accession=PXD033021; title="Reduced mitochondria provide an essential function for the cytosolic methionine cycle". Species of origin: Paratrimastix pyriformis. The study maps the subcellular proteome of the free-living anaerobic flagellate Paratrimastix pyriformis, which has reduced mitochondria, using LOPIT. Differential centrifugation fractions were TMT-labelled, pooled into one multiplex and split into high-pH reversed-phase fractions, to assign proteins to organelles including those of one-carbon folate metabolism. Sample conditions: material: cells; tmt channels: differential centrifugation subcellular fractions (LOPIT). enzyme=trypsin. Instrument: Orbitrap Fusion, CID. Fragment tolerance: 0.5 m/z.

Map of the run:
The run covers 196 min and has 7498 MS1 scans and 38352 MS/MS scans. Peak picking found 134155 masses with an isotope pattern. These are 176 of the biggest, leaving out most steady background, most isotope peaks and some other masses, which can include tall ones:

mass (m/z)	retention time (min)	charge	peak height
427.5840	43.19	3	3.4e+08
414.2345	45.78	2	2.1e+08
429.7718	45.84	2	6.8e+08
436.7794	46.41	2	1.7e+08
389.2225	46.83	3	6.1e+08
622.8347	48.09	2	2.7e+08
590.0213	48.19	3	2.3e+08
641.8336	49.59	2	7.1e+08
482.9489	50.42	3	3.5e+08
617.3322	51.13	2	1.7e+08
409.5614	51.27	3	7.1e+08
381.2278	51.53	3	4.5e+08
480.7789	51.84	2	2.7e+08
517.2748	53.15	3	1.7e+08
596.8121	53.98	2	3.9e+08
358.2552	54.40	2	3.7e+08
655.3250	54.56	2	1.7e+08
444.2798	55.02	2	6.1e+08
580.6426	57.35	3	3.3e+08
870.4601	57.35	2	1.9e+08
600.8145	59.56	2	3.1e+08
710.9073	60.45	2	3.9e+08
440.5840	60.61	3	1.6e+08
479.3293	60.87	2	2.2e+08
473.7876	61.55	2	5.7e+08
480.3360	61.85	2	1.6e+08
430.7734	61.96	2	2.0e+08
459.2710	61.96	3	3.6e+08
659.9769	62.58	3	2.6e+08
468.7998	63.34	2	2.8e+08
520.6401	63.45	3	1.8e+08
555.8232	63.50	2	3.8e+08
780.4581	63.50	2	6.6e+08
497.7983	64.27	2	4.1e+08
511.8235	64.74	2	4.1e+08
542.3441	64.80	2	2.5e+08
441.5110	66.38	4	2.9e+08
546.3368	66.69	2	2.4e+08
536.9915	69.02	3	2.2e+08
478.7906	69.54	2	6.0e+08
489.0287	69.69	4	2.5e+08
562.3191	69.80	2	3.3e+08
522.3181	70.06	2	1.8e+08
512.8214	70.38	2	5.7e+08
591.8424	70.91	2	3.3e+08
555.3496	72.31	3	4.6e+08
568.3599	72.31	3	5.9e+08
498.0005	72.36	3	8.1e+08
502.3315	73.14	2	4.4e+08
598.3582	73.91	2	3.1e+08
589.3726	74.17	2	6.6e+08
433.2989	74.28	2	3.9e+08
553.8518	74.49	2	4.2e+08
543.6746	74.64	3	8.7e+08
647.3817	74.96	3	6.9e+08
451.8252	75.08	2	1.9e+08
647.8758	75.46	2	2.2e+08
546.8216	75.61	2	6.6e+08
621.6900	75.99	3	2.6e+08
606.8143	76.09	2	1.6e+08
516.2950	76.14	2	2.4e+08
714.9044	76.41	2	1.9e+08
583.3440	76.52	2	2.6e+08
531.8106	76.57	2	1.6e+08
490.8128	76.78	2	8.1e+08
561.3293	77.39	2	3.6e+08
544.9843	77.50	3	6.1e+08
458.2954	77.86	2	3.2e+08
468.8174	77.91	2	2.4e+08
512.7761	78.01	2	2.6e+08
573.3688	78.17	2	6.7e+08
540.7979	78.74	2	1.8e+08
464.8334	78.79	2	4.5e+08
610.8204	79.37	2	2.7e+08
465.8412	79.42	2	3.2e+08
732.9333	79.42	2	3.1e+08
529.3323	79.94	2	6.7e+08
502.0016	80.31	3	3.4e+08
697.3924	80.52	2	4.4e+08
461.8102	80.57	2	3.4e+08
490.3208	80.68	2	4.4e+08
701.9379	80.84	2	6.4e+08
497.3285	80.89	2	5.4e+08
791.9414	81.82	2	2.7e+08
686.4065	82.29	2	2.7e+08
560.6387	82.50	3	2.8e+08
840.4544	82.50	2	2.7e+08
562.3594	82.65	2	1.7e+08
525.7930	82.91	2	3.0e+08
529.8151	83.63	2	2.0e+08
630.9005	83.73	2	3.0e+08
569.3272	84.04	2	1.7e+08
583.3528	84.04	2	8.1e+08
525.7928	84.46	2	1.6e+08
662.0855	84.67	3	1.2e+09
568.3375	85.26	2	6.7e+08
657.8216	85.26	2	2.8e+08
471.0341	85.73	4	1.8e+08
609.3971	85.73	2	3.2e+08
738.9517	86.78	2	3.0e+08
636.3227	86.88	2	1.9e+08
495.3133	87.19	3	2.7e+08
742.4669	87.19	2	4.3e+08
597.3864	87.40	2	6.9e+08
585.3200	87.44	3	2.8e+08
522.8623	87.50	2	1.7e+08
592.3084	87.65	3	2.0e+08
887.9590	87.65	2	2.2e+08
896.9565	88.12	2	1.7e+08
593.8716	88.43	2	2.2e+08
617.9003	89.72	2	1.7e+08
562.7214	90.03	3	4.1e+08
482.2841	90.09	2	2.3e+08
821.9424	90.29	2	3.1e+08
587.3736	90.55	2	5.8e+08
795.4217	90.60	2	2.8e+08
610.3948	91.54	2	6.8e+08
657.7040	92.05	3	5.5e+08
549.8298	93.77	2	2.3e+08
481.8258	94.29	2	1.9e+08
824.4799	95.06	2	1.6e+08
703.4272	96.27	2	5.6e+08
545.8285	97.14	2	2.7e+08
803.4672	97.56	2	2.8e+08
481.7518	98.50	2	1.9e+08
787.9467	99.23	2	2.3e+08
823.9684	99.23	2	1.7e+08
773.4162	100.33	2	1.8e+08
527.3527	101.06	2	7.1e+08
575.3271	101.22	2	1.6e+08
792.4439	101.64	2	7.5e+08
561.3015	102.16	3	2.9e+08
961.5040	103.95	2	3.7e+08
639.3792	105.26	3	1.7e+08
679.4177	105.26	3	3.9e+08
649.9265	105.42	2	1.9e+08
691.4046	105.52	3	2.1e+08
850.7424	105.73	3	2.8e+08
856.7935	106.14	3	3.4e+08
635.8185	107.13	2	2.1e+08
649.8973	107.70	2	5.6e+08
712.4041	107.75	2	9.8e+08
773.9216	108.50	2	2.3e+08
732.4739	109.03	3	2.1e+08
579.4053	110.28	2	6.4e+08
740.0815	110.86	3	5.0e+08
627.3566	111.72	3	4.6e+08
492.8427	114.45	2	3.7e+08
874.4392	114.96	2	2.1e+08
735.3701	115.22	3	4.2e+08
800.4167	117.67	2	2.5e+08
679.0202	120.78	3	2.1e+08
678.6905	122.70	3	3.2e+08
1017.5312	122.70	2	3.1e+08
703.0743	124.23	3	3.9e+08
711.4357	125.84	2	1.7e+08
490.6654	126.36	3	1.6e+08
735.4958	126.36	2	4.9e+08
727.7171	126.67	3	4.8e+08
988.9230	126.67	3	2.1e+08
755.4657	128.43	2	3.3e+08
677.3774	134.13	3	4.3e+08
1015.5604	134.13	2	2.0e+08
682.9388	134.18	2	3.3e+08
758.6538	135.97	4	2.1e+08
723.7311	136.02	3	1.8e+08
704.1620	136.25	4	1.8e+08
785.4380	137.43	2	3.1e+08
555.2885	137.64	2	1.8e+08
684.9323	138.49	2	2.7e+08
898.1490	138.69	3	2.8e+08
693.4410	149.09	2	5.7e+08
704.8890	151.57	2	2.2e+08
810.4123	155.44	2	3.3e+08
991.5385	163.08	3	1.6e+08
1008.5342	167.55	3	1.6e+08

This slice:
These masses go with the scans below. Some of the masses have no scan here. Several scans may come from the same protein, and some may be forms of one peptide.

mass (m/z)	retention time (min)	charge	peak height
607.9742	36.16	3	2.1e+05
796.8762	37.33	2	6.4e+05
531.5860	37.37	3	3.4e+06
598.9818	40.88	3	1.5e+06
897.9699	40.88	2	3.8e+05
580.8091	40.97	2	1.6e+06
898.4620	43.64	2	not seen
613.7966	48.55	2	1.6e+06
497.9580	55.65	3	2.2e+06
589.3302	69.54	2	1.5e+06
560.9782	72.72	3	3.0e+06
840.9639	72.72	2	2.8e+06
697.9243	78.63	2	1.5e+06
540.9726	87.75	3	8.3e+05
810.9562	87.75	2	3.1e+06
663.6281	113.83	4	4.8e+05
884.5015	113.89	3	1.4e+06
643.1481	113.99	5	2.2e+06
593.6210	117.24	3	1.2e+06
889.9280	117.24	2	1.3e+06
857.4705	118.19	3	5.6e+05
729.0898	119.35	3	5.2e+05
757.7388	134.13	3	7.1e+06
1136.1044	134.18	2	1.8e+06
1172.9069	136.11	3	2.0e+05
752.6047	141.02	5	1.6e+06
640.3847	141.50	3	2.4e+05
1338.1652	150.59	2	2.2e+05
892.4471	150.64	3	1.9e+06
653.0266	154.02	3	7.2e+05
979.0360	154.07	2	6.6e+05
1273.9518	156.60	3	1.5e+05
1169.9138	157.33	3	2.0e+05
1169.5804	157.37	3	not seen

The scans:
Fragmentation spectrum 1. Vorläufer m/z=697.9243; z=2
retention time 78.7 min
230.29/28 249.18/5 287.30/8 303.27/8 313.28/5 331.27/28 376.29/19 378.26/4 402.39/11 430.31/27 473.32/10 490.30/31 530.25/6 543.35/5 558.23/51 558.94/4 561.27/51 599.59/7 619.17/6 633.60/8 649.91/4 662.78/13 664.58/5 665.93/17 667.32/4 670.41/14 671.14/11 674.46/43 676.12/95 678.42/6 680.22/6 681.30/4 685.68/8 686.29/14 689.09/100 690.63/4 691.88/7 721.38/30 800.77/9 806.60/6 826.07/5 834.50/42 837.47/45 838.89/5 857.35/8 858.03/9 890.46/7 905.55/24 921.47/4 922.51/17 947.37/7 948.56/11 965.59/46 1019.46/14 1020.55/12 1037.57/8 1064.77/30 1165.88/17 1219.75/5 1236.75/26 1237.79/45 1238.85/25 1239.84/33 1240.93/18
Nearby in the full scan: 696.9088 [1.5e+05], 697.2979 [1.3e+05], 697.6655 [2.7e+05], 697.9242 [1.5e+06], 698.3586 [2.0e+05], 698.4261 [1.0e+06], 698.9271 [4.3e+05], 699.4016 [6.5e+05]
Marked peaks: 689.09 (parent-H2O^2), 558.23 (b3), 561.27 (y3), 965.59 (y6), 837.47 (y5), 674.46 (y4), 834.50 (b5), 490.30 (y2), 721.38 (b4), 1064.77 (y7), 331.27 (b1), 430.31 (b2), 905.55 (b6), 376.29 (y1), 1019.46 (b7), 948.56 (y6-NH3), 402.39 (a2), 473.32 (y2-NH3), 303.27 (a1), 530.25 (a3), 806.60 (a5), 543.35 (y3-H2O)
Likeliest peptide: [TMT6plex]-TVQYLANK[TMT6plex] [0.99]
Source protein: Carbonic anhydrase (PAPYR_6985, A0ABQ8UFG6)

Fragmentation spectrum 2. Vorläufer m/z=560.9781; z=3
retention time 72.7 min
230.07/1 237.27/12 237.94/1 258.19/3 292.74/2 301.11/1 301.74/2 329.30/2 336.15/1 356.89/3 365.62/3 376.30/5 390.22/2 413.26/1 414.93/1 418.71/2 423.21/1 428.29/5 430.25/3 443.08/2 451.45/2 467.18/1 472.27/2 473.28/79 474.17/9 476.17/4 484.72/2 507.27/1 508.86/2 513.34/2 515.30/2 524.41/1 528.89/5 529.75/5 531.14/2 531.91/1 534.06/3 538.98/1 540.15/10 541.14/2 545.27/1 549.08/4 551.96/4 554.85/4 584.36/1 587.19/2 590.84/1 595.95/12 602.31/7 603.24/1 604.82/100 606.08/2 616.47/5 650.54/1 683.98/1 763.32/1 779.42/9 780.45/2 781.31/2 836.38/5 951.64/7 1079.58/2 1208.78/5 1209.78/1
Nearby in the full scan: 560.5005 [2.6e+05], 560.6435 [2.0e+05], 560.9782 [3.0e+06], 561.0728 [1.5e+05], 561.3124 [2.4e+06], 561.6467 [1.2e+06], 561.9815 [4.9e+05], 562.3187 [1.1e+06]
Marked peaks: 604.82 (b9^2), 473.28 (y2), 595.95 (b9-H2O^2), 237.27 (y2^2), 540.15 (b8^2), 779.42 (b5), 474.17 (y2 M+1), 602.31 (y3), 428.29 (b2), 616.47 (b4), 836.38 (b6), 376.30 (y1), 476.17 (b7^2), 365.62 (y4^2), 301.74 (y3^2), 390.22 (b5^2), 515.30 (b3), 1079.58 (b8), 780.45 (b5 M+1), 603.24 (y3 M+1)
Likeliest peptide: [TMT6plex]-VVSTYGDQEPK[TMT6plex] [0.99]
Source protein: Ribosome biogenesis protein NSA1 (PAPYR_8257, A0ABQ8UCK6)

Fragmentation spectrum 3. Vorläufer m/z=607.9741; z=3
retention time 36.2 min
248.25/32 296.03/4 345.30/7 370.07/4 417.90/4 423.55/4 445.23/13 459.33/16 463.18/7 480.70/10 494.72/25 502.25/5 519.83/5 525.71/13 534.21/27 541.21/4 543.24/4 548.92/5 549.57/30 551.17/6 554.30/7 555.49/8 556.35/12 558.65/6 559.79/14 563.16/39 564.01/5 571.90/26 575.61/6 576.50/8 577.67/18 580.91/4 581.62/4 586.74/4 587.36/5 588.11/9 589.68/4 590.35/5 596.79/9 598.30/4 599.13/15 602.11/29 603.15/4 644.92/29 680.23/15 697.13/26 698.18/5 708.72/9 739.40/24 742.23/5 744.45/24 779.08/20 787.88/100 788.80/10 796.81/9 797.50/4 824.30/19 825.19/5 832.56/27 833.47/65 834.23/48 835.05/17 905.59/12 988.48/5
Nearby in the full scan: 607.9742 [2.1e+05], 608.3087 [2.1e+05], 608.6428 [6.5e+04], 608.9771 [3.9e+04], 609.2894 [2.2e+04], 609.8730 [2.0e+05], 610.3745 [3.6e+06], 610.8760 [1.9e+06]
Marked peaks: 563.16 (b9^2), 602.11 (parent-H2O^3), 644.92 (b10^2), 534.21 (y5), 697.13 (y6), 494.72 (b8^2), 744.45 (b13^2), 824.30 (b14^2), 459.33 (b2 or b7^2), 680.23 (b11^2 or y6-NH3), 556.35 (b3-H2O), 708.72 (b12^2), 463.18 (y4), 698.18 (y6 M+1), 988.48 (b8), 417.90 (y7^2)
Likeliest peptide: TK[TMT6plex]DGNTAAHYAGAC[Carbamidomethyl]R [0.90]
Source protein: Nucleolar protein 10 (PAPYR_9278, A0ABQ8UDI8)

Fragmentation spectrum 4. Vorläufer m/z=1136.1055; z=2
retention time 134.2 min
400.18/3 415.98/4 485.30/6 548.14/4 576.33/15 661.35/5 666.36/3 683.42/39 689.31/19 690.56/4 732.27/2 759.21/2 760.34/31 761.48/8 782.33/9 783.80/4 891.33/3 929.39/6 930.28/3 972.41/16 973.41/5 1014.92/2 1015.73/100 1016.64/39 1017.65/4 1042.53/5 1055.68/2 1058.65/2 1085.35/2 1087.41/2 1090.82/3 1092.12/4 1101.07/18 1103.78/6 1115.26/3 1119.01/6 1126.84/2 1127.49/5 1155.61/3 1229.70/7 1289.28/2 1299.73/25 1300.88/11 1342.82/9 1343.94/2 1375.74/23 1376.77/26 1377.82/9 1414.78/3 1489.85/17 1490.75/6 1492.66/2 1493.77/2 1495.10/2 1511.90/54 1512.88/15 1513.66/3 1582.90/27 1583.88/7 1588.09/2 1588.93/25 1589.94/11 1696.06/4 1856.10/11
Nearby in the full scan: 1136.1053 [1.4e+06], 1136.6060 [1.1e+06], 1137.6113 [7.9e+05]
Marked peaks: 1511.90 (y14), 683.42 (y6), 760.34 (b5), 1582.90 (y15), 1588.93 (b13), 1299.73 (y12), 689.31 (b4), 1489.85 (b12), 972.41 (b7), 576.33 (b3), 1512.88 (y14 M+1), 1856.10 (y17), 1300.88 (y12 M+1), 1589.94 (b13 M+1), 1342.82 (b11), 782.33 (y7), 761.48 (b5 M+1), 1583.88 (y15 M+1), 1229.70 (b10), 929.39 (y8), 1490.75 (b12 M+1), 661.35 (a4), 973.41 (b7 M+1), 1696.06 (y16), 930.28 (y8 M+1), 400.18 (y3), 1414.78 (y13), 666.36 (y6-NH3), 1155.61 (y10), 1343.94 (b11 M+1)
Likeliest peptide: [TMT6plex]-SVC[Carbamidomethyl]IAPDSGLLFVPGEQPR [0.99]
Source protein: Nucleolar protein 10 (PAPYR_9278, A0ABQ8UDI8)

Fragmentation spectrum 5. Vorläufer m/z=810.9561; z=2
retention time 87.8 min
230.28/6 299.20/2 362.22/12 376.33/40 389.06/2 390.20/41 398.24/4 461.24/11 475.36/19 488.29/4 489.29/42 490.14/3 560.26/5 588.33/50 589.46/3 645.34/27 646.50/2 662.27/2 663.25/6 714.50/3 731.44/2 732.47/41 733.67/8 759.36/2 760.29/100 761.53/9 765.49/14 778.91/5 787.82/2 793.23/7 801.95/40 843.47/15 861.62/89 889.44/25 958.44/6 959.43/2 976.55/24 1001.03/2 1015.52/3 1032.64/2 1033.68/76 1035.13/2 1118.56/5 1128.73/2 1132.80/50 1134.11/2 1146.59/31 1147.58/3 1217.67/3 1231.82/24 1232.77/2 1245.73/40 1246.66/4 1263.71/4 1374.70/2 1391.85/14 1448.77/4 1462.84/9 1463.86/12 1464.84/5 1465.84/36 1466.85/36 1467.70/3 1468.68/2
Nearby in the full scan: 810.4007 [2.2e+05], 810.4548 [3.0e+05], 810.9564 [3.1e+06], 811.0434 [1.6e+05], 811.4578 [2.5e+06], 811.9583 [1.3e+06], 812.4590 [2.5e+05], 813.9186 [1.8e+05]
Marked peaks: 760.29 (b5), 861.62 (y6), 1033.68 (y8), 1132.80 (y9), 588.33 (b3 or y3), 489.29 (b2), 390.20 (b1), 732.47 (y5), 801.95 (parent-H2O^2), 376.33 (y1), 1245.73 (b10), 1146.59 (b9), 645.34 (b4 or y4), 889.44 (b6), 976.55 (y7 or b7), 1231.82 (y10), 475.36 (y2), 843.47 (y6-H2O), 362.22 (a1), 461.24 (a2), 560.26 (a3), 1118.56 (a9), 1246.66 (b10 M+1), 1147.58 (b9 M+1), 714.50 (y5-H2O), 1217.67 (a10), 490.14 (b2 M+1), 1232.77 (y10 M+1)
Likeliest peptide: [TMT6plex]-C[Carbamidomethyl]VVGDESGLVK[TMT6plex] [0.99]
Source protein: Ribosome biogenesis protein NSA1 (PAPYR_8257, A0ABQ8UCK6)

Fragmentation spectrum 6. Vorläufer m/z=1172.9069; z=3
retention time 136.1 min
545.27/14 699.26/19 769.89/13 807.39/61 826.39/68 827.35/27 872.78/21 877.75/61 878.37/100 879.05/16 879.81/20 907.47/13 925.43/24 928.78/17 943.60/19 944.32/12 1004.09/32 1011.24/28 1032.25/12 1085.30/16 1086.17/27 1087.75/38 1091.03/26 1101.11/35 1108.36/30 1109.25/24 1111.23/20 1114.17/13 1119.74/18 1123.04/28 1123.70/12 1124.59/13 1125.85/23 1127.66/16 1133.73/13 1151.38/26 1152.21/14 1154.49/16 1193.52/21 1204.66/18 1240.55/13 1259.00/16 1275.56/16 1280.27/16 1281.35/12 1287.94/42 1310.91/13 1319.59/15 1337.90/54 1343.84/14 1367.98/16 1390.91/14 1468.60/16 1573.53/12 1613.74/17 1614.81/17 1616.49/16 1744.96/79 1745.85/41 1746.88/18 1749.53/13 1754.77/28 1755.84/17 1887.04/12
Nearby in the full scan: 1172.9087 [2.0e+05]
Marked peaks: 878.37 (y16^2), 826.39 (y7), 807.39 (b13^2), 1754.77 (y16), 827.35 (y7 M+1), 1151.38 (b9), 925.43 (b7), 699.26 (b5), 1755.84 (y16 M+1), 1613.74 (b13), 1614.81 (b13 M+1), 1319.59 (b11-H2O), 545.27 (y4), 1152.21 (b9 M+1), 1124.59 (y10-NH3), 907.47 (b7-H2O)
Likeliest peptide: [TMT6plex]-ATPAEPEPEADYLM[Oxidation]PGQEDSSDLPLAEQIR selected as M+2 [0.80]
Source protein: Nucleolar protein 10 (PAPYR_9278, A0ABQ8UDI8), if the peptide is right

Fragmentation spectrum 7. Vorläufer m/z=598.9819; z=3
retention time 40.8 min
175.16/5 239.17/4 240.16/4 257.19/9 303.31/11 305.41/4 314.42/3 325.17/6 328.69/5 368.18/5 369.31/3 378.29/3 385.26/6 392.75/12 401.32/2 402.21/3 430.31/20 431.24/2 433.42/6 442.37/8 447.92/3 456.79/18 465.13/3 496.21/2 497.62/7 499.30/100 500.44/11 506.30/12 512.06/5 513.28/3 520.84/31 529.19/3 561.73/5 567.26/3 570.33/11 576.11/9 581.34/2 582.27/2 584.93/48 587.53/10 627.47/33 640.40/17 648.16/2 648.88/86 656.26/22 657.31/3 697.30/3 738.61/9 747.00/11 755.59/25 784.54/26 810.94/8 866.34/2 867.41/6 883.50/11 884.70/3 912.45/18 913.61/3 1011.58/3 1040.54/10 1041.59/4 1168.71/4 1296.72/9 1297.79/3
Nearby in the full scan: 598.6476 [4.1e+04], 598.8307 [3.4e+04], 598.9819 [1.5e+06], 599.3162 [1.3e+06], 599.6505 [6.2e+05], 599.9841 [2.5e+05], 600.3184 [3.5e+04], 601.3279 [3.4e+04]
Marked peaks: 499.30 (y4), 648.88 (b9^2), 584.93 (b8^2), 627.47 (y5), 520.84 (b7^2), 784.54 (b5), 755.59 (y6), 656.26 (b4), 430.31 (b2), 456.79 (b6^2), 912.45 (b6), 506.30 (y8^2), 392.75 (b5^2), 883.50 (y7), 303.31 (y2), 500.44 (y4 M+1), 747.00 (b11^2), 570.33 (y9^2), 1040.54 (b7), 1296.72 (b9), 576.11 (b8-H2O^2), 442.37 (y7^2), 810.94 (b12^2), 385.26 (y3-NH3), 175.16 (y1), 512.06 (b7-H2O^2), 1168.71 (b8), 1041.59 (b7 M+1), 447.92 (b6-H2O^2), 913.61 (b6 M+1), 1011.58 (y8), 1297.79 (b9 M+1), 378.29 (y6^2), 657.31 (b4 M+1), 884.70 (y7 M+1), 314.42 (y5^2), 431.24 (b2 M+1)
Likeliest peptide: [TMT6plex]-AEPEQQQQQPVQR [0.99]
Source protein: Ribosome biogenesis protein NSA1 (PAPYR_8257, A0ABQ8UCK6)

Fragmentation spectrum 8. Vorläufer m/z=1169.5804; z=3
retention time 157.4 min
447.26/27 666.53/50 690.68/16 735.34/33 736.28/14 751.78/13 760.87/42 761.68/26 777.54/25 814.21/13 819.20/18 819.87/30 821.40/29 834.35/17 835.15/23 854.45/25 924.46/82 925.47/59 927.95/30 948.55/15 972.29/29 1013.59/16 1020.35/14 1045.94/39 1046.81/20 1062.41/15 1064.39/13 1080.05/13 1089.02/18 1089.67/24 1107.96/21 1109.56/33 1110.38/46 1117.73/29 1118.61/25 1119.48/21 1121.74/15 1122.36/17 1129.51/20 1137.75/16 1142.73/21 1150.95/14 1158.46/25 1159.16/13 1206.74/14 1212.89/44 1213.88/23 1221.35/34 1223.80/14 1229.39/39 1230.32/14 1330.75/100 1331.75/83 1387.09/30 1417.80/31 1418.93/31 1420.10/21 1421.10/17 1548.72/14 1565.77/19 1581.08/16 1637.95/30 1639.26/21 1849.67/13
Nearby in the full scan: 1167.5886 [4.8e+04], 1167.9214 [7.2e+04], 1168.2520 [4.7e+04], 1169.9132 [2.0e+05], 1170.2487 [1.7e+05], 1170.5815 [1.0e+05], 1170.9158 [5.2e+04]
Marked peaks: 1330.75 (y11), 1331.75 (y11 M+1), 924.46 (b6), 925.47 (b6 M+1), 1045.94 (b17^2), 735.34 (y5), 1418.93 (y12 M+1), 1417.80 (y12), 1637.95 (b13), 1387.09 (b24^2), 972.29 (b16^2), 447.26 (y2), 777.54 (b5), 1089.02 (b18^2), 834.35 (y6), 1137.75 (b19^2), 736.28 (y5 M+1), 1223.80 (b21^2), 1080.05 (b18-H2O^2)
Likeliest peptide: [TMT6plex]-EAEFAFPEESTAVSFAFSPDGNLVAGC[Carbamidomethyl]AK[TMT6plex] [0.90]
Source protein: THO complex subunit 3 (PAPYR_6335, A0ABQ8UFN9)

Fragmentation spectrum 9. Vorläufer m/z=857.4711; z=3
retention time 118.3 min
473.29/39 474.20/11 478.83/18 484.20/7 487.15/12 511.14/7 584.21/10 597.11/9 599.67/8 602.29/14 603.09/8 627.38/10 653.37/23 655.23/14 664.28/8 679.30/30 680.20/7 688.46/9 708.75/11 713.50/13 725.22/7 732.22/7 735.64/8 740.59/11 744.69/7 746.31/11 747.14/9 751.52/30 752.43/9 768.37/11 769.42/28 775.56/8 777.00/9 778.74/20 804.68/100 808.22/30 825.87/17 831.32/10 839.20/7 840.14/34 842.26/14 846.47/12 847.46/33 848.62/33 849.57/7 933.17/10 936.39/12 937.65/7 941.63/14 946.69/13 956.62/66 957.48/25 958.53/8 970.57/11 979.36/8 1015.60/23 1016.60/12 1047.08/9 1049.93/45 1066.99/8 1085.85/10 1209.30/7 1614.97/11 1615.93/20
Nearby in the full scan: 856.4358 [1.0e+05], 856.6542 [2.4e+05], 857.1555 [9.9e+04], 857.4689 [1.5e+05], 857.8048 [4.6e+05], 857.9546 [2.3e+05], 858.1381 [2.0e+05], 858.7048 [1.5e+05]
Marked peaks: 956.62 (y6), 1049.93 (b18^2), 473.29 (y2), 847.46 (b7), 808.22 (b14^2), 679.30 (b5), 751.52 (b13^2), 769.42 (y11-H2O^2), 957.48 (y6 M+1), 1015.60 (b9), 778.74 (y11^2), 478.83 (y6^2), 602.29 (y3), 946.69 (y15^2), 1016.60 (b9 M+1), 1614.97 (b14), 474.20 (y2 M+1), 664.28 (y9^2), 680.20 (b5 M+1), 937.65 (y15-H2O^2)
Likeliest peptide: [TMT6plex]-LPAPAPAPAPMEELPEQEPK[TMT6plex] [0.90]
Source protein: Ribosome biogenesis protein NSA1 (PAPYR_8257, A0ABQ8UCK6)

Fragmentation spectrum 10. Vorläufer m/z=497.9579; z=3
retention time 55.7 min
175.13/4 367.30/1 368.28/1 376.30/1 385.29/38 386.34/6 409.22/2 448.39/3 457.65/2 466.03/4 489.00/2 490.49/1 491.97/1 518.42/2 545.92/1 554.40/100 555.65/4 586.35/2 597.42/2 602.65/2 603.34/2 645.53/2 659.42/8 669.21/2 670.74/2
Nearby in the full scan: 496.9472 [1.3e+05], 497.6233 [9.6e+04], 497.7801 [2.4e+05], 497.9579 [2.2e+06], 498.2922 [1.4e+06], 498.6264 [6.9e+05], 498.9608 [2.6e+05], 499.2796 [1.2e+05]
Marked peaks: 554.40 (b8^2), 385.29 (y3), 659.42 (b10^2), 386.34 (y3 M+1), 175.13 (y1), 448.39 (b6^2)
Likeliest peptide: [TMT6plex]-LRPGQNPDPIR [0.90]
Source protein: Nucleolar protein 10 (PAPYR_9278, A0ABQ8UDI8)

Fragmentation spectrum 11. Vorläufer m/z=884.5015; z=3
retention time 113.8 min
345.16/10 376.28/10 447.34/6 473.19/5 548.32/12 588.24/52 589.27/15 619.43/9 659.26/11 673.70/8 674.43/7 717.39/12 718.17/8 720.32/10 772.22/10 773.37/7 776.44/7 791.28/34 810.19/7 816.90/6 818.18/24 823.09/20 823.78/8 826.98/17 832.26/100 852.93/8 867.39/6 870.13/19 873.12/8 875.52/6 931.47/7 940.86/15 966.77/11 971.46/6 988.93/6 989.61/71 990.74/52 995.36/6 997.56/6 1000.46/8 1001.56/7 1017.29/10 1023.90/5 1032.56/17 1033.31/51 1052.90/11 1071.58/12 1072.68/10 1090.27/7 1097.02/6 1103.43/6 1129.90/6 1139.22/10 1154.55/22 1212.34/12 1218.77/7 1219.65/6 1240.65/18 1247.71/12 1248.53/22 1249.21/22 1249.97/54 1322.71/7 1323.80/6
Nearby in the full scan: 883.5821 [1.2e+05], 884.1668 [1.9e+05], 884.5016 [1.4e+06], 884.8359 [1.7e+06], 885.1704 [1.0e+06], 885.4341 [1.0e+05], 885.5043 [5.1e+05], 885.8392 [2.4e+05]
Marked peaks: 832.26 (b12^2), 989.61 (y8), 990.74 (y8 M+1), 588.24 (b4), 791.28 (y11^2 or y6), 1154.55 (y19^2), 823.09 (b12-H2O^2), 1032.56 (y16^2), 826.98 (y12^2), 589.27 (b4 M+1), 940.86 (y14^2), 1071.58 (b9), 717.39 (y10^2), 548.32 (y3), 966.77 (b15^2), 659.26 (b5), 1052.90 (b17^2), 720.32 (y5), 1072.68 (b9 M+1), 1017.29 (b16^2), 345.16 (b1), 376.28 (y1), 619.43 (y4), 1000.46 (b8), 1090.27 (y17^2), 971.46 (y8-H2O), 997.56 (y15^2), 875.52 (y7-NH3), 447.34 (y2), 473.19 (b3)
Likeliest peptide: [TMT6plex]-DGADALDLAFSK[TMT6plex]PTATATAK[TMT6plex] [0.99]
Source protein: Nucleolar protein 10 (PAPYR_9278, A0ABQ8UDI8)

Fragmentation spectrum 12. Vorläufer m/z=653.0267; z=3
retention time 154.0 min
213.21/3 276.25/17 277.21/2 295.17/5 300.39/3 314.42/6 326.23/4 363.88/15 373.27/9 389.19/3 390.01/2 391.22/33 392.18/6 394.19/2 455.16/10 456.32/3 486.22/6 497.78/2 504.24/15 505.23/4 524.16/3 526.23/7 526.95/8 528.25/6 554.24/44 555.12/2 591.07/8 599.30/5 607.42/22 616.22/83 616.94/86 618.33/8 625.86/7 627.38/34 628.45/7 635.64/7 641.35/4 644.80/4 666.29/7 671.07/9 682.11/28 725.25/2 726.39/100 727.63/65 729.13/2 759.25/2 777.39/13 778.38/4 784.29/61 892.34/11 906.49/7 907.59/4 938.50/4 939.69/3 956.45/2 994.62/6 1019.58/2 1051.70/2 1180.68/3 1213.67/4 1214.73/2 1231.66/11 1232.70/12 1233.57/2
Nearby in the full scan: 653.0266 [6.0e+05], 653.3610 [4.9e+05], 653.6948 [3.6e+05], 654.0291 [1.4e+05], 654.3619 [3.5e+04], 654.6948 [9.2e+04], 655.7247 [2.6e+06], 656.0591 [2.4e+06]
Marked peaks: 726.39 (b5), 616.22 (y10^2), 784.29 (b12^2), 627.38 (b4), 391.22 (y3), 607.42 (y10-H2O^2), 276.25 (y2), 363.88 (b5^2), 504.24 (y4), 777.39 (y6), 1231.66 (y10), 892.34 (b14^2), 671.07 (b10^2), 373.27 (y3-H2O), 591.07 (b9^2), 628.45 (b4 M+1), 906.49 (y7), 392.18 (y3 M+1), 528.25 (b3), 486.22 (y4-H2O), 938.50 (b7), 907.59 (y7 M+1), 505.23 (y4 M+1), 778.38 (y6 M+1), 1180.68 (b9), 389.19 (y6^2), 939.69 (b7 M+1), 1019.58 (y8), 1051.70 (b8)
Likeliest peptide: [TMT6plex]-LQGVVPDLEC[Carbamidomethyl]LIDTR [0.99]
Source protein: Nucleolar protein 10 (PAPYR_9278, A0ABQ8UDI8)

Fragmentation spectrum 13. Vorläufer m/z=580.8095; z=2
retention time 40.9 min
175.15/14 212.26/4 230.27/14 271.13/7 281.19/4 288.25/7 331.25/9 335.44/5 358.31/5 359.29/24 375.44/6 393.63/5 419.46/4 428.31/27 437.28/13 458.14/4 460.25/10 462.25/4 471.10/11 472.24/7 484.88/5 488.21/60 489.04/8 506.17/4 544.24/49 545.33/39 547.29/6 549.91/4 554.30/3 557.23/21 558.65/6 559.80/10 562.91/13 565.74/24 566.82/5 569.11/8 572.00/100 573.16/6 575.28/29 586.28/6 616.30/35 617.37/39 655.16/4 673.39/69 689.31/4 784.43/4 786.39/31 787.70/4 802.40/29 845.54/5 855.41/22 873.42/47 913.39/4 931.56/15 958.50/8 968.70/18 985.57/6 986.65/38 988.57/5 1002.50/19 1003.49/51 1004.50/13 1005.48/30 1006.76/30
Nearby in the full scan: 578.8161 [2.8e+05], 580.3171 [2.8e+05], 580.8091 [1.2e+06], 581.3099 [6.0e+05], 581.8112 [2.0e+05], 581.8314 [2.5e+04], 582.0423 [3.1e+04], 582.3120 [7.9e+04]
Marked peaks: 572.00 (parent-H2O^2), 673.39 (y6), 488.21 (b2), 873.42 (b6), 986.65 (b7), 786.39 (b5), 575.28 (b3), 802.40 (y7), 359.29 (b1), 855.41 (b6-H2O), 557.23 (b3-H2O), 175.15 (y1), 460.25 (a2), 331.25 (a1), 958.50 (a7), 489.04 (b2 M+1), 271.13 (y2-NH3), 288.25 (y2), 547.29 (a3), 586.28 (y5), 358.31 (y3-NH3), 784.43 (y7-H2O)
Likeliest peptide: [TMT6plex]-EESPNSIR [0.95]
Source protein: Nucleoside diphosphate kinase (PAPYR_7175, A0ABQ8UDL7)

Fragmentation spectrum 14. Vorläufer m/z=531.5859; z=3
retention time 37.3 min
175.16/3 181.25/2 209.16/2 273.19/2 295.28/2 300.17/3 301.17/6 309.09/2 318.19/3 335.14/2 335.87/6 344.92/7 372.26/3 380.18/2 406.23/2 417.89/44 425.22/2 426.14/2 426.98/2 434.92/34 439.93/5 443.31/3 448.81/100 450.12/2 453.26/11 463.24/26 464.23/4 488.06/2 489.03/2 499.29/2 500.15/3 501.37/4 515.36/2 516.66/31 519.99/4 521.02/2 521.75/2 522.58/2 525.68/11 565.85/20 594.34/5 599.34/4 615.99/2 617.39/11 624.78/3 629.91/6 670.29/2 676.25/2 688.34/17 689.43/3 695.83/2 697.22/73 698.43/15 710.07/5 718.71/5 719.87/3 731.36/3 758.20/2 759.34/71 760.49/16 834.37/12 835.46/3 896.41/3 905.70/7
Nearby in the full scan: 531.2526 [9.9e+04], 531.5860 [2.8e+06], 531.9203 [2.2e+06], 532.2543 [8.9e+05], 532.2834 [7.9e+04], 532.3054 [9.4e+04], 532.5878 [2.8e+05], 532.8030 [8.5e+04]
Relative to scan 3, the neutral mass is about 229.16 Da lighter. Recurring here: scan 3's y4, y6 and y7^2. Shifted by that mass, divided by the ion's charge: that scan's b8 to 759.34 (b6 here), b9^2 to 448.81 (b7^2 here), b12^2 to 594.34 (b10^2 here), b13^2 to 629.91 (b11^2 here).
Marked peaks: 448.81 (b7^2), 697.22 (y6), 759.34 (b6), 417.89 (y7^2), 463.24 (y4), 565.85 (b9^2), 688.34 (b5), 760.49 (b6 M+1), 834.37 (y7), 525.68 (parent-H2O^3), 617.39 (b4), 453.26 (y8^2), 629.91 (b11^2), 594.34 (b10^2), 599.34 (b4-H2O), 464.23 (y4 M+1), 689.43 (b5 M+1), 318.19 (y2-NH3), 835.46 (y7 M+1), 175.16 (y1), 624.78 (y12^2), 896.41 (b7), 499.29 (b3-NH3), 406.23 (y3)
Likeliest peptide: [TMT6plex]-DGNTAAHYAGAC[Carbamidomethyl]R [0.99]
Source protein: Nucleolar protein 10 (PAPYR_9278, A0ABQ8UDI8)

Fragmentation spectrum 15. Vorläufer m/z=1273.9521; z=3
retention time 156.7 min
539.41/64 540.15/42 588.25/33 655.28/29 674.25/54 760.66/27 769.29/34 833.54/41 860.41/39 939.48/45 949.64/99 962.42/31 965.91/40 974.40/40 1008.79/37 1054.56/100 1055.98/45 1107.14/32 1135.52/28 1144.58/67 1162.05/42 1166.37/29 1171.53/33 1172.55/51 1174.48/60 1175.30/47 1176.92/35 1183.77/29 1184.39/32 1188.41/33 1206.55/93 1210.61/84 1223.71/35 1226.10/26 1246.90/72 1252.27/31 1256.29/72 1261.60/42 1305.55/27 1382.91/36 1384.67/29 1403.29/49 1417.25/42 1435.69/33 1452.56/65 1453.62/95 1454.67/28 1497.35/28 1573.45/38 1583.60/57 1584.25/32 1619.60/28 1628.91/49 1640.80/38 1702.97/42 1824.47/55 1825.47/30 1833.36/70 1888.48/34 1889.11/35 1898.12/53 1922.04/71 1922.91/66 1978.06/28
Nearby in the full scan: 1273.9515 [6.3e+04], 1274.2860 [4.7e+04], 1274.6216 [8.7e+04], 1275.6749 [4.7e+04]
Marked peaks: 1054.56 (b6), 1452.56 (b20^2), 539.41 (y2), 1583.60 (b22^2), 939.48 (b5), 1162.05 (y15^2), 965.91 (y12^2), 1640.80 (b23^2), 769.29 (y4), 1252.27 (b16^2), 1135.52 (y24^3), 1497.35 (y21^2), 1226.10 (y16^2)
Likeliest peptide: [TMT6plex]-WC[Carbamidomethyl]SYLDQVSEEFDQK[TMT6plex]EEATVFDDYK[TMT6plex] selected as M+1 [0.90]
Source protein: Nucleolar protein 10 (PAPYR_9278, A0ABQ8UDI8)

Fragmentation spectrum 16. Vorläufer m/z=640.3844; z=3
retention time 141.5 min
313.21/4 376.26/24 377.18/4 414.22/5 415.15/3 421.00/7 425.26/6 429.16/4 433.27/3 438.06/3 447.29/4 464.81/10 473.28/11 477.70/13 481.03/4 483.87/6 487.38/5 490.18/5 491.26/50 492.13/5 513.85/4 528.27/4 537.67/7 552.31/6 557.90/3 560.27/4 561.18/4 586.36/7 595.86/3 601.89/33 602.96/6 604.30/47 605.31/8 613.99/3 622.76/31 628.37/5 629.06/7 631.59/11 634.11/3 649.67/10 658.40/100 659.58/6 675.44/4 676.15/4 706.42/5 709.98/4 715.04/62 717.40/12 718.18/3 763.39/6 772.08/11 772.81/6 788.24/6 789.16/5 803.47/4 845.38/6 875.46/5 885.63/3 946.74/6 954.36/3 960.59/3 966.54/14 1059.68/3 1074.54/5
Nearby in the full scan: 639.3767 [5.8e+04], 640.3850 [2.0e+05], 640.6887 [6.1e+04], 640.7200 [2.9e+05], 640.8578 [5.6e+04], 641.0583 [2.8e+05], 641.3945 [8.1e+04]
Marked peaks: 658.40 (b10^2), 715.04 (b11^2), 491.26 (y2), 604.30 (y3), 601.89 (b9^2), 622.76 (y9^2), 376.26 (y1), 717.40 (y4), 473.28 (y2-H2O), 772.08 (b12^2), 464.81 (b7-H2O^2), 605.31 (y3 M+1), 586.36 (y3-H2O), 845.38 (y5), 875.46 (b6), 414.22 (b2), 492.13 (y2 M+1), 1074.54 (b8), 487.38 (y6^2), 675.44 (b4), 377.18 (y1 M+1)
Likeliest peptide: [TMT6plex]-ALFNLSAQQLLDK[TMT6plex] [0.99]
Source protein: Amine oxidase domain-containing protein (PAPYR_10265, A0ABQ8U6D8)

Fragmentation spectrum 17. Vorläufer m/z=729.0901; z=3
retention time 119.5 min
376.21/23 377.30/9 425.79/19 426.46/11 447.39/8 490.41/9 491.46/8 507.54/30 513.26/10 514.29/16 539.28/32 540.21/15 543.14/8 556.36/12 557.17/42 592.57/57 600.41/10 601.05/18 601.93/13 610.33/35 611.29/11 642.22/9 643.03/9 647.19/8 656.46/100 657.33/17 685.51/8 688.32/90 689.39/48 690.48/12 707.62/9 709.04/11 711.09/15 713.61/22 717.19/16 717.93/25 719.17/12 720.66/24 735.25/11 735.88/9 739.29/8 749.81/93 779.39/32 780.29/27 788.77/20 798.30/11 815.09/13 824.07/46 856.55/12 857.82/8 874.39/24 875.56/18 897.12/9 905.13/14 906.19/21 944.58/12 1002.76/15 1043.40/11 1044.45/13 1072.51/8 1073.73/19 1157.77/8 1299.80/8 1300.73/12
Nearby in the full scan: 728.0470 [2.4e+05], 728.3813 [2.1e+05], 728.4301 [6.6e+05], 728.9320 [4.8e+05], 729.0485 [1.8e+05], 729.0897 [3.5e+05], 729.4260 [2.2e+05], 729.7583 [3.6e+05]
Marked peaks: 656.46 (b10^2), 749.81 (b11^2), 688.32 (y4), 592.57 (b9^2), 689.39 (y4 M+1), 557.17 (b8^2), 507.54 (b7^2), 874.39 (y5), 376.21 (y1), 713.61 (b5), 1073.73 (y7), 425.79 (b6^2), 798.30 (b12^2), 600.41 (b4), 490.41 (y2), 647.19 (b10-H2O^2)
Likeliest peptide: [TMT6plex]-GLTVLHYVAQWPTNK[TMT6plex] [0.99]
Source protein: a variant or close relative of Nucleolar protein 10 (PAPYR_9278, A0ABQ8UDI8)

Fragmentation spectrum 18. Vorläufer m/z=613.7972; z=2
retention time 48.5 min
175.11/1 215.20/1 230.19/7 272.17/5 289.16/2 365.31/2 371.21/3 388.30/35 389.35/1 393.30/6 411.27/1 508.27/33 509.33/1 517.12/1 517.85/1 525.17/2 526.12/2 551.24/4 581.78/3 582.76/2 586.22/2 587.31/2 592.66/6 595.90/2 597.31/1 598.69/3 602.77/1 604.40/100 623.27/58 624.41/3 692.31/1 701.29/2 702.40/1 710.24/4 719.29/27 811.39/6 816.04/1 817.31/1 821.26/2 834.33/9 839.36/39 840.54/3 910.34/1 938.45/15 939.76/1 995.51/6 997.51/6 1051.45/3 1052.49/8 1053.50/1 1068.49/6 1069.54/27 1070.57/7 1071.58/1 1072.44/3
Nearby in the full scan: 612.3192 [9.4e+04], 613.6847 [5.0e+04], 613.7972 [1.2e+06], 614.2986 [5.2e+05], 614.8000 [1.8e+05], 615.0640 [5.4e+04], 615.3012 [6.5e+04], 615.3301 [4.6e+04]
Marked peaks: 604.40 (y6), 623.27 (b3), 839.36 (b5), 388.30 (y4), 508.27 (b2), 719.29 (y7), 938.45 (b6), 834.33 (y8), 1052.49 (b8), 995.51 (b7), 393.30 (b1), 811.39 (a5), 272.17 (y3-NH3), 710.24 (b4), 371.21 (y4-NH3), 624.41 (b3 M+1), 840.54 (b5 M+1), 586.22 (y6-H2O), 365.31 (a1), 289.16 (y3), 389.35 (y4 M+1), 175.11 (y1), 509.33 (b2 M+1), 1053.50 (b8 M+1)
Likeliest peptide: [TMT6plex]-YDDSEVGGR [0.99]
Source protein: Flagellar associated protein (PAPYR_10843, A0ABQ8U541)

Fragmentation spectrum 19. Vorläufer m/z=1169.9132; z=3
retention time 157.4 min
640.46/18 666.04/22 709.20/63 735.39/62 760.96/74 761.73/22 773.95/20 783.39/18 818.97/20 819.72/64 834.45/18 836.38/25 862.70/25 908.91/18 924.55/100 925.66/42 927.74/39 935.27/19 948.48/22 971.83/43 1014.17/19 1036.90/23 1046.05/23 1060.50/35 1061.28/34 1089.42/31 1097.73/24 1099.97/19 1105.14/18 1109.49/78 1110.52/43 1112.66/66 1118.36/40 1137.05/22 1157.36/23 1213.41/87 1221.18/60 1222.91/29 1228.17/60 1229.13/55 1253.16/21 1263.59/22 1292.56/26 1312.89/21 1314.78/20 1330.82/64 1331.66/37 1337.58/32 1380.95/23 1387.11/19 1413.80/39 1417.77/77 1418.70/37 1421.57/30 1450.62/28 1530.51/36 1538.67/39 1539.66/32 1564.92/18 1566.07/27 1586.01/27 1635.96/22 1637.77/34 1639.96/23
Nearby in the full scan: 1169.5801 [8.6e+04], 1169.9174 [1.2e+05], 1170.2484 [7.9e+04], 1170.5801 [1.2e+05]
Marked peaks: 924.55 (b6), 1417.77 (y12), 1330.82 (y11), 735.39 (y5), 971.83 (b16^2), 925.66 (b6 M+1), 1538.67 (b12), 1418.70 (y12 M+1), 1331.66 (y11 M+1), 1530.51 (b27^2 or y27-H2O^2), 1637.77 (b13), 1337.58 (b23^2), 1539.66 (b12 M+1), 1089.42 (b18^2), 1450.62 (b26^2 or b11-NH3), 1292.56 (y23^2), 666.04 (y11^2), 1635.96 (y14), 1387.11 (b24^2), 935.27 (y16^2), 1564.92 (y13), 640.46 (b9^2), 834.45 (y6)
Likeliest peptide: [TMT6plex]-EAEFAFPEESTAVSFAFSPDGNLVAGC[Carbamidomethyl]AK[TMT6plex] selected as M+1 [0.90]
Source protein: THO complex subunit 3 (PAPYR_6335, A0ABQ8UFN9)

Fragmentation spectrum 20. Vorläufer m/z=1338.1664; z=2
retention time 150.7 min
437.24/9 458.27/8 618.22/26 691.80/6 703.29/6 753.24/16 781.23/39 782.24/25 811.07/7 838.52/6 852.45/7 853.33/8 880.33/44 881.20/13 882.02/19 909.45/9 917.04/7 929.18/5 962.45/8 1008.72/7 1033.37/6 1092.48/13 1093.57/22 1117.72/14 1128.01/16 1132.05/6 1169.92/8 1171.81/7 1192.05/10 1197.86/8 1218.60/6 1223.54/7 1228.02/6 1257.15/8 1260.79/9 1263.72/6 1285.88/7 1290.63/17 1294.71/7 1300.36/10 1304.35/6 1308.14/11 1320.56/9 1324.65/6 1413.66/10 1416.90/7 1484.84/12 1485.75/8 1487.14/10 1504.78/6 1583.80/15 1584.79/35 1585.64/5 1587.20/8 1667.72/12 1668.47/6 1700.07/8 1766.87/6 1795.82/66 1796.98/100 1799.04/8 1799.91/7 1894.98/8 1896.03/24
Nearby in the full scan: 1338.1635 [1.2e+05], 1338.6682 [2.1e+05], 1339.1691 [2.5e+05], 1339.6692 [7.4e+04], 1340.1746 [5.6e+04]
Marked peaks: 1795.82 (y17), 880.33 (b5), 781.23 (b4 or y7), 618.22 (b3), 753.24 (a4), 1583.80 (y15), 881.20 (b5 M+1), 1092.48 (b7), 1484.84 (y14), 1667.72 (b12), 1413.66 (y13), 909.45 (y9), 437.24 (y3), 1894.98 (y18 or b15), 458.27 (b2), 1485.75 (y14 M+1), 852.45 (a5), 838.52 (y8), 1766.87 (b13), 1504.78 (b11)
Likeliest peptide: [TMT6plex]-DIC[Carbamidomethyl]YVPDVAELYVAGAGSEVYR [0.99]
Source protein: Nucleolar protein 10 (PAPYR_9278, A0ABQ8UDI8)

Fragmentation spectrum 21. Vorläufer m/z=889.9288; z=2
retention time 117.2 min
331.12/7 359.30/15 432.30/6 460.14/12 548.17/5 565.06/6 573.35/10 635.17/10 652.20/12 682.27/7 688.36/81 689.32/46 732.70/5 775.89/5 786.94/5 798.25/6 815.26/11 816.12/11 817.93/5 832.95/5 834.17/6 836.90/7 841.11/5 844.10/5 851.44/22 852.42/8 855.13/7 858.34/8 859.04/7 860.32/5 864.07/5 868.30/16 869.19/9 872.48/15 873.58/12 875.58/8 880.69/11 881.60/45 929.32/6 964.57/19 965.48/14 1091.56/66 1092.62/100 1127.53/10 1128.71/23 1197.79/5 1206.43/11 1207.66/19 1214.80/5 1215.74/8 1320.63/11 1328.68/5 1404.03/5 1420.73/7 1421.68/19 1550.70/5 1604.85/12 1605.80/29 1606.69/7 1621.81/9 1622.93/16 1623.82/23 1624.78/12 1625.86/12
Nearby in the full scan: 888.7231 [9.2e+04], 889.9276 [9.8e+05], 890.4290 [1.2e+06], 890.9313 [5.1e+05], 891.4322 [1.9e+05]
Marked peaks: 688.36 (b4), 1091.56 (y9), 689.32 (b4 M+1), 851.44 (b5), 964.57 (b6), 359.30 (b1), 965.48 (b6 M+1), 1604.85 (b12), 652.20 (y6), 460.14 (b2), 815.26 (y7), 1206.43 (y10), 880.69 (parent-H2O^2), 573.35 (b3), 1127.53 (b7), 635.17 (y6-NH3), 852.42 (b5 M+1), 1420.73 (y12), 331.12 (a1), 798.25 (y7-NH3), 565.06 (y5), 432.30 (a2), 1214.80 (b8), 1328.68 (b9-NH3), 548.17 (y5-NH3)
Likeliest peptide: [TMT6plex]-ETLDYLYSMGSDR [0.99]
Source protein: Nucleolar protein 10 (PAPYR_9278, A0ABQ8UDI8)

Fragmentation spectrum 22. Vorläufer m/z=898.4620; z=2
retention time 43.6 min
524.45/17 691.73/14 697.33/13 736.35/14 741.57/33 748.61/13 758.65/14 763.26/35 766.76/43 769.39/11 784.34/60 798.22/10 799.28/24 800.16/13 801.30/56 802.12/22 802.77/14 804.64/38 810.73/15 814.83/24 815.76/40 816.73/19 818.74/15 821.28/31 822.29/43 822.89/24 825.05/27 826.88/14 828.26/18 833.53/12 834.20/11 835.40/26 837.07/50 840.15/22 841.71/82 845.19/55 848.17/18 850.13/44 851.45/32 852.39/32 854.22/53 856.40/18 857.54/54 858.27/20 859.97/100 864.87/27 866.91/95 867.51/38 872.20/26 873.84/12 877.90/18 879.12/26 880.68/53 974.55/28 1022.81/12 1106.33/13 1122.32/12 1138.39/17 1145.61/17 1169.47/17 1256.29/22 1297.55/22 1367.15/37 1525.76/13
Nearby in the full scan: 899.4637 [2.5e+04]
Marked peaks: 784.34 (b5), 1297.55 (b9), 1169.47 (b8), 748.61 (y12^2)
Likeliest peptide: [TMT6plex]-AEPEQQQQ[Deamidated]QPVQR [0.20] or [TMT6plex]-AEPEQQQ[Deamidated]QQPVQR [0.05]
Too few site-determining ions to place the modification firmly.
Source protein: Ribosome biogenesis protein NSA1 (PAPYR_8257, A0ABQ8UCK6), if the peptide is right

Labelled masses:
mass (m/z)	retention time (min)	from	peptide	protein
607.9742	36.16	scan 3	TK[TMT6plex]DGNTAAHYAGAC[Carbamidomethyl]R	Nucleolar protein 10 (A0ABQ8UDI8)
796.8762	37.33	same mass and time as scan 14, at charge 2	[TMT6plex]-DGNTAAHYAGAC[Carbamidomethyl]R	Nucleolar protein 10 (A0ABQ8UDI8)
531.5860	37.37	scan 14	[TMT6plex]-DGNTAAHYAGAC[Carbamidomethyl]R	Nucleolar protein 10 (A0ABQ8UDI8)
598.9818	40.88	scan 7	[TMT6plex]-AEPEQQQQQPVQR	Ribosome biogenesis protein NSA1 (A0ABQ8UCK6)
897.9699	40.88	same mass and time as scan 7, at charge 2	[TMT6plex]-AEPEQQQQQPVQR	Ribosome biogenesis protein NSA1 (A0ABQ8UCK6)
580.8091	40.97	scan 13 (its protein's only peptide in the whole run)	[TMT6plex]-EESPNSIR	Nucleoside diphosphate kinase (A0ABQ8UDL7) (rests on one peptide)
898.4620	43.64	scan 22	[TMT6plex]-AEPEQQQQ[Deamidated]QPVQR (only a guess)	Ribosome biogenesis protein NSA1 (A0ABQ8UCK6), if the peptide is right
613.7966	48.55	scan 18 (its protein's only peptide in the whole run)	[TMT6plex]-YDDSEVGGR	Flagellar associated protein (A0ABQ8U541) (rests on one peptide)
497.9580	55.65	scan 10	[TMT6plex]-LRPGQNPDPIR	Nucleolar protein 10 (A0ABQ8UDI8)
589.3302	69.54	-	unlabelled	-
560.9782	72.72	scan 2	[TMT6plex]-VVSTYGDQEPK[TMT6plex]	Ribosome biogenesis protein NSA1 (A0ABQ8UCK6)
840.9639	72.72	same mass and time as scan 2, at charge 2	[TMT6plex]-VVSTYGDQEPK[TMT6plex]	Ribosome biogenesis protein NSA1 (A0ABQ8UCK6)
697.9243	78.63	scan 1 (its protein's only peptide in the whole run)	[TMT6plex]-TVQYLANK[TMT6plex]	Carbonic anhydrase (A0ABQ8UFG6) (rests on one peptide)
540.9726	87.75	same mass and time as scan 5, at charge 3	[TMT6plex]-C[Carbamidomethyl]VVGDESGLVK[TMT6plex]	Ribosome biogenesis protein NSA1 (A0ABQ8UCK6)
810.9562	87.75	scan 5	[TMT6plex]-C[Carbamidomethyl]VVGDESGLVK[TMT6plex]	Ribosome biogenesis protein NSA1 (A0ABQ8UCK6)
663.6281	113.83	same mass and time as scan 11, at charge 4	[TMT6plex]-DGADALDLAFSK[TMT6plex]PTATATAK[TMT6plex]	Nucleolar protein 10 (A0ABQ8UDI8)
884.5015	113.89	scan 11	[TMT6plex]-DGADALDLAFSK[TMT6plex]PTATATAK[TMT6plex]	Nucleolar protein 10 (A0ABQ8UDI8)
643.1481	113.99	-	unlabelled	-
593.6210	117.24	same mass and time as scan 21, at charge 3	[TMT6plex]-ETLDYLYSMGSDR	Nucleolar protein 10 (A0ABQ8UDI8)
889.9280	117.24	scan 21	[TMT6plex]-ETLDYLYSMGSDR	Nucleolar protein 10 (A0ABQ8UDI8)
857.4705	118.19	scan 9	[TMT6plex]-LPAPAPAPAPMEELPEQEPK[TMT6plex]	Ribosome biogenesis protein NSA1 (A0ABQ8UCK6)
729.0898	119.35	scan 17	[TMT6plex]-GLTVLHYVAQWPTNK[TMT6plex]	a variant or close relative of Nucleolar protein 10 (A0ABQ8UDI8)
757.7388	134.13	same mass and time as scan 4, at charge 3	[TMT6plex]-SVC[Carbamidomethyl]IAPDSGLLFVPGEQPR	Nucleolar protein 10 (A0ABQ8UDI8)
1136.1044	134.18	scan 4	[TMT6plex]-SVC[Carbamidomethyl]IAPDSGLLFVPGEQPR	Nucleolar protein 10 (A0ABQ8UDI8)
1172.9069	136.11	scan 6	[TMT6plex]-ATPAEPEPEADYLM[Oxidation]PGQEDSSDLPLAEQIR selected as M+2 (uncertain)	Nucleolar protein 10 (A0ABQ8UDI8), if the peptide is right
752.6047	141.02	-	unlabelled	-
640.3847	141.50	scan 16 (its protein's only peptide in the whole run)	[TMT6plex]-ALFNLSAQQLLDK[TMT6plex]	Amine oxidase domain-containing protein (A0ABQ8U6D8) (rests on one peptide)
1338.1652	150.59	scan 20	[TMT6plex]-DIC[Carbamidomethyl]YVPDVAELYVAGAGSEVYR	Nucleolar protein 10 (A0ABQ8UDI8)
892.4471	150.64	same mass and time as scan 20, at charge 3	[TMT6plex]-DIC[Carbamidomethyl]YVPDVAELYVAGAGSEVYR	Nucleolar protein 10 (A0ABQ8UDI8)
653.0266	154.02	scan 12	[TMT6plex]-LQGVVPDLEC[Carbamidomethyl]LIDTR	Nucleolar protein 10 (A0ABQ8UDI8)
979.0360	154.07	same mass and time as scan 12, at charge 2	[TMT6plex]-LQGVVPDLEC[Carbamidomethyl]LIDTR	Nucleolar protein 10 (A0ABQ8UDI8)
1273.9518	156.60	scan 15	[TMT6plex]-WC[Carbamidomethyl]SYLDQVSEEFDQK[TMT6plex]EEATVFDDYK[TMT6plex] selected as M+1	Nucleolar protein 10 (A0ABQ8UDI8)
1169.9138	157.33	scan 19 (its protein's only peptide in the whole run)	[TMT6plex]-EAEFAFPEESTAVSFAFSPDGNLVAGC[Carbamidomethyl]AK[TMT6plex] selected as M+1	THO complex subunit 3 (A0ABQ8UFN9) (rests on one peptide)
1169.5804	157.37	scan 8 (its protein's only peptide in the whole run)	[TMT6plex]-EAEFAFPEESTAVSFAFSPDGNLVAGC[Carbamidomethyl]AK[TMT6plex]	THO complex subunit 3 (A0ABQ8UFN9) (rests on one peptide)

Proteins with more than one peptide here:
- Scans 2, 5, 7 and 9: 4 peptides of Ribosome biogenesis protein NSA1 (PAPYR_8257, A0ABQ8UCK6). These scans cover residues 38-48, 57-67, 536-548 and 654-673 of its 790 residues. Scan 22 may belong here too.
- Scans 3, 4, 10, 11, 12, 14, 15, 17, 20 and 21: 10 peptides of Nucleolar protein 10 (PAPYR_9278, A0ABQ8UDI8) or of its close relatives. Scan 6 may belong here too.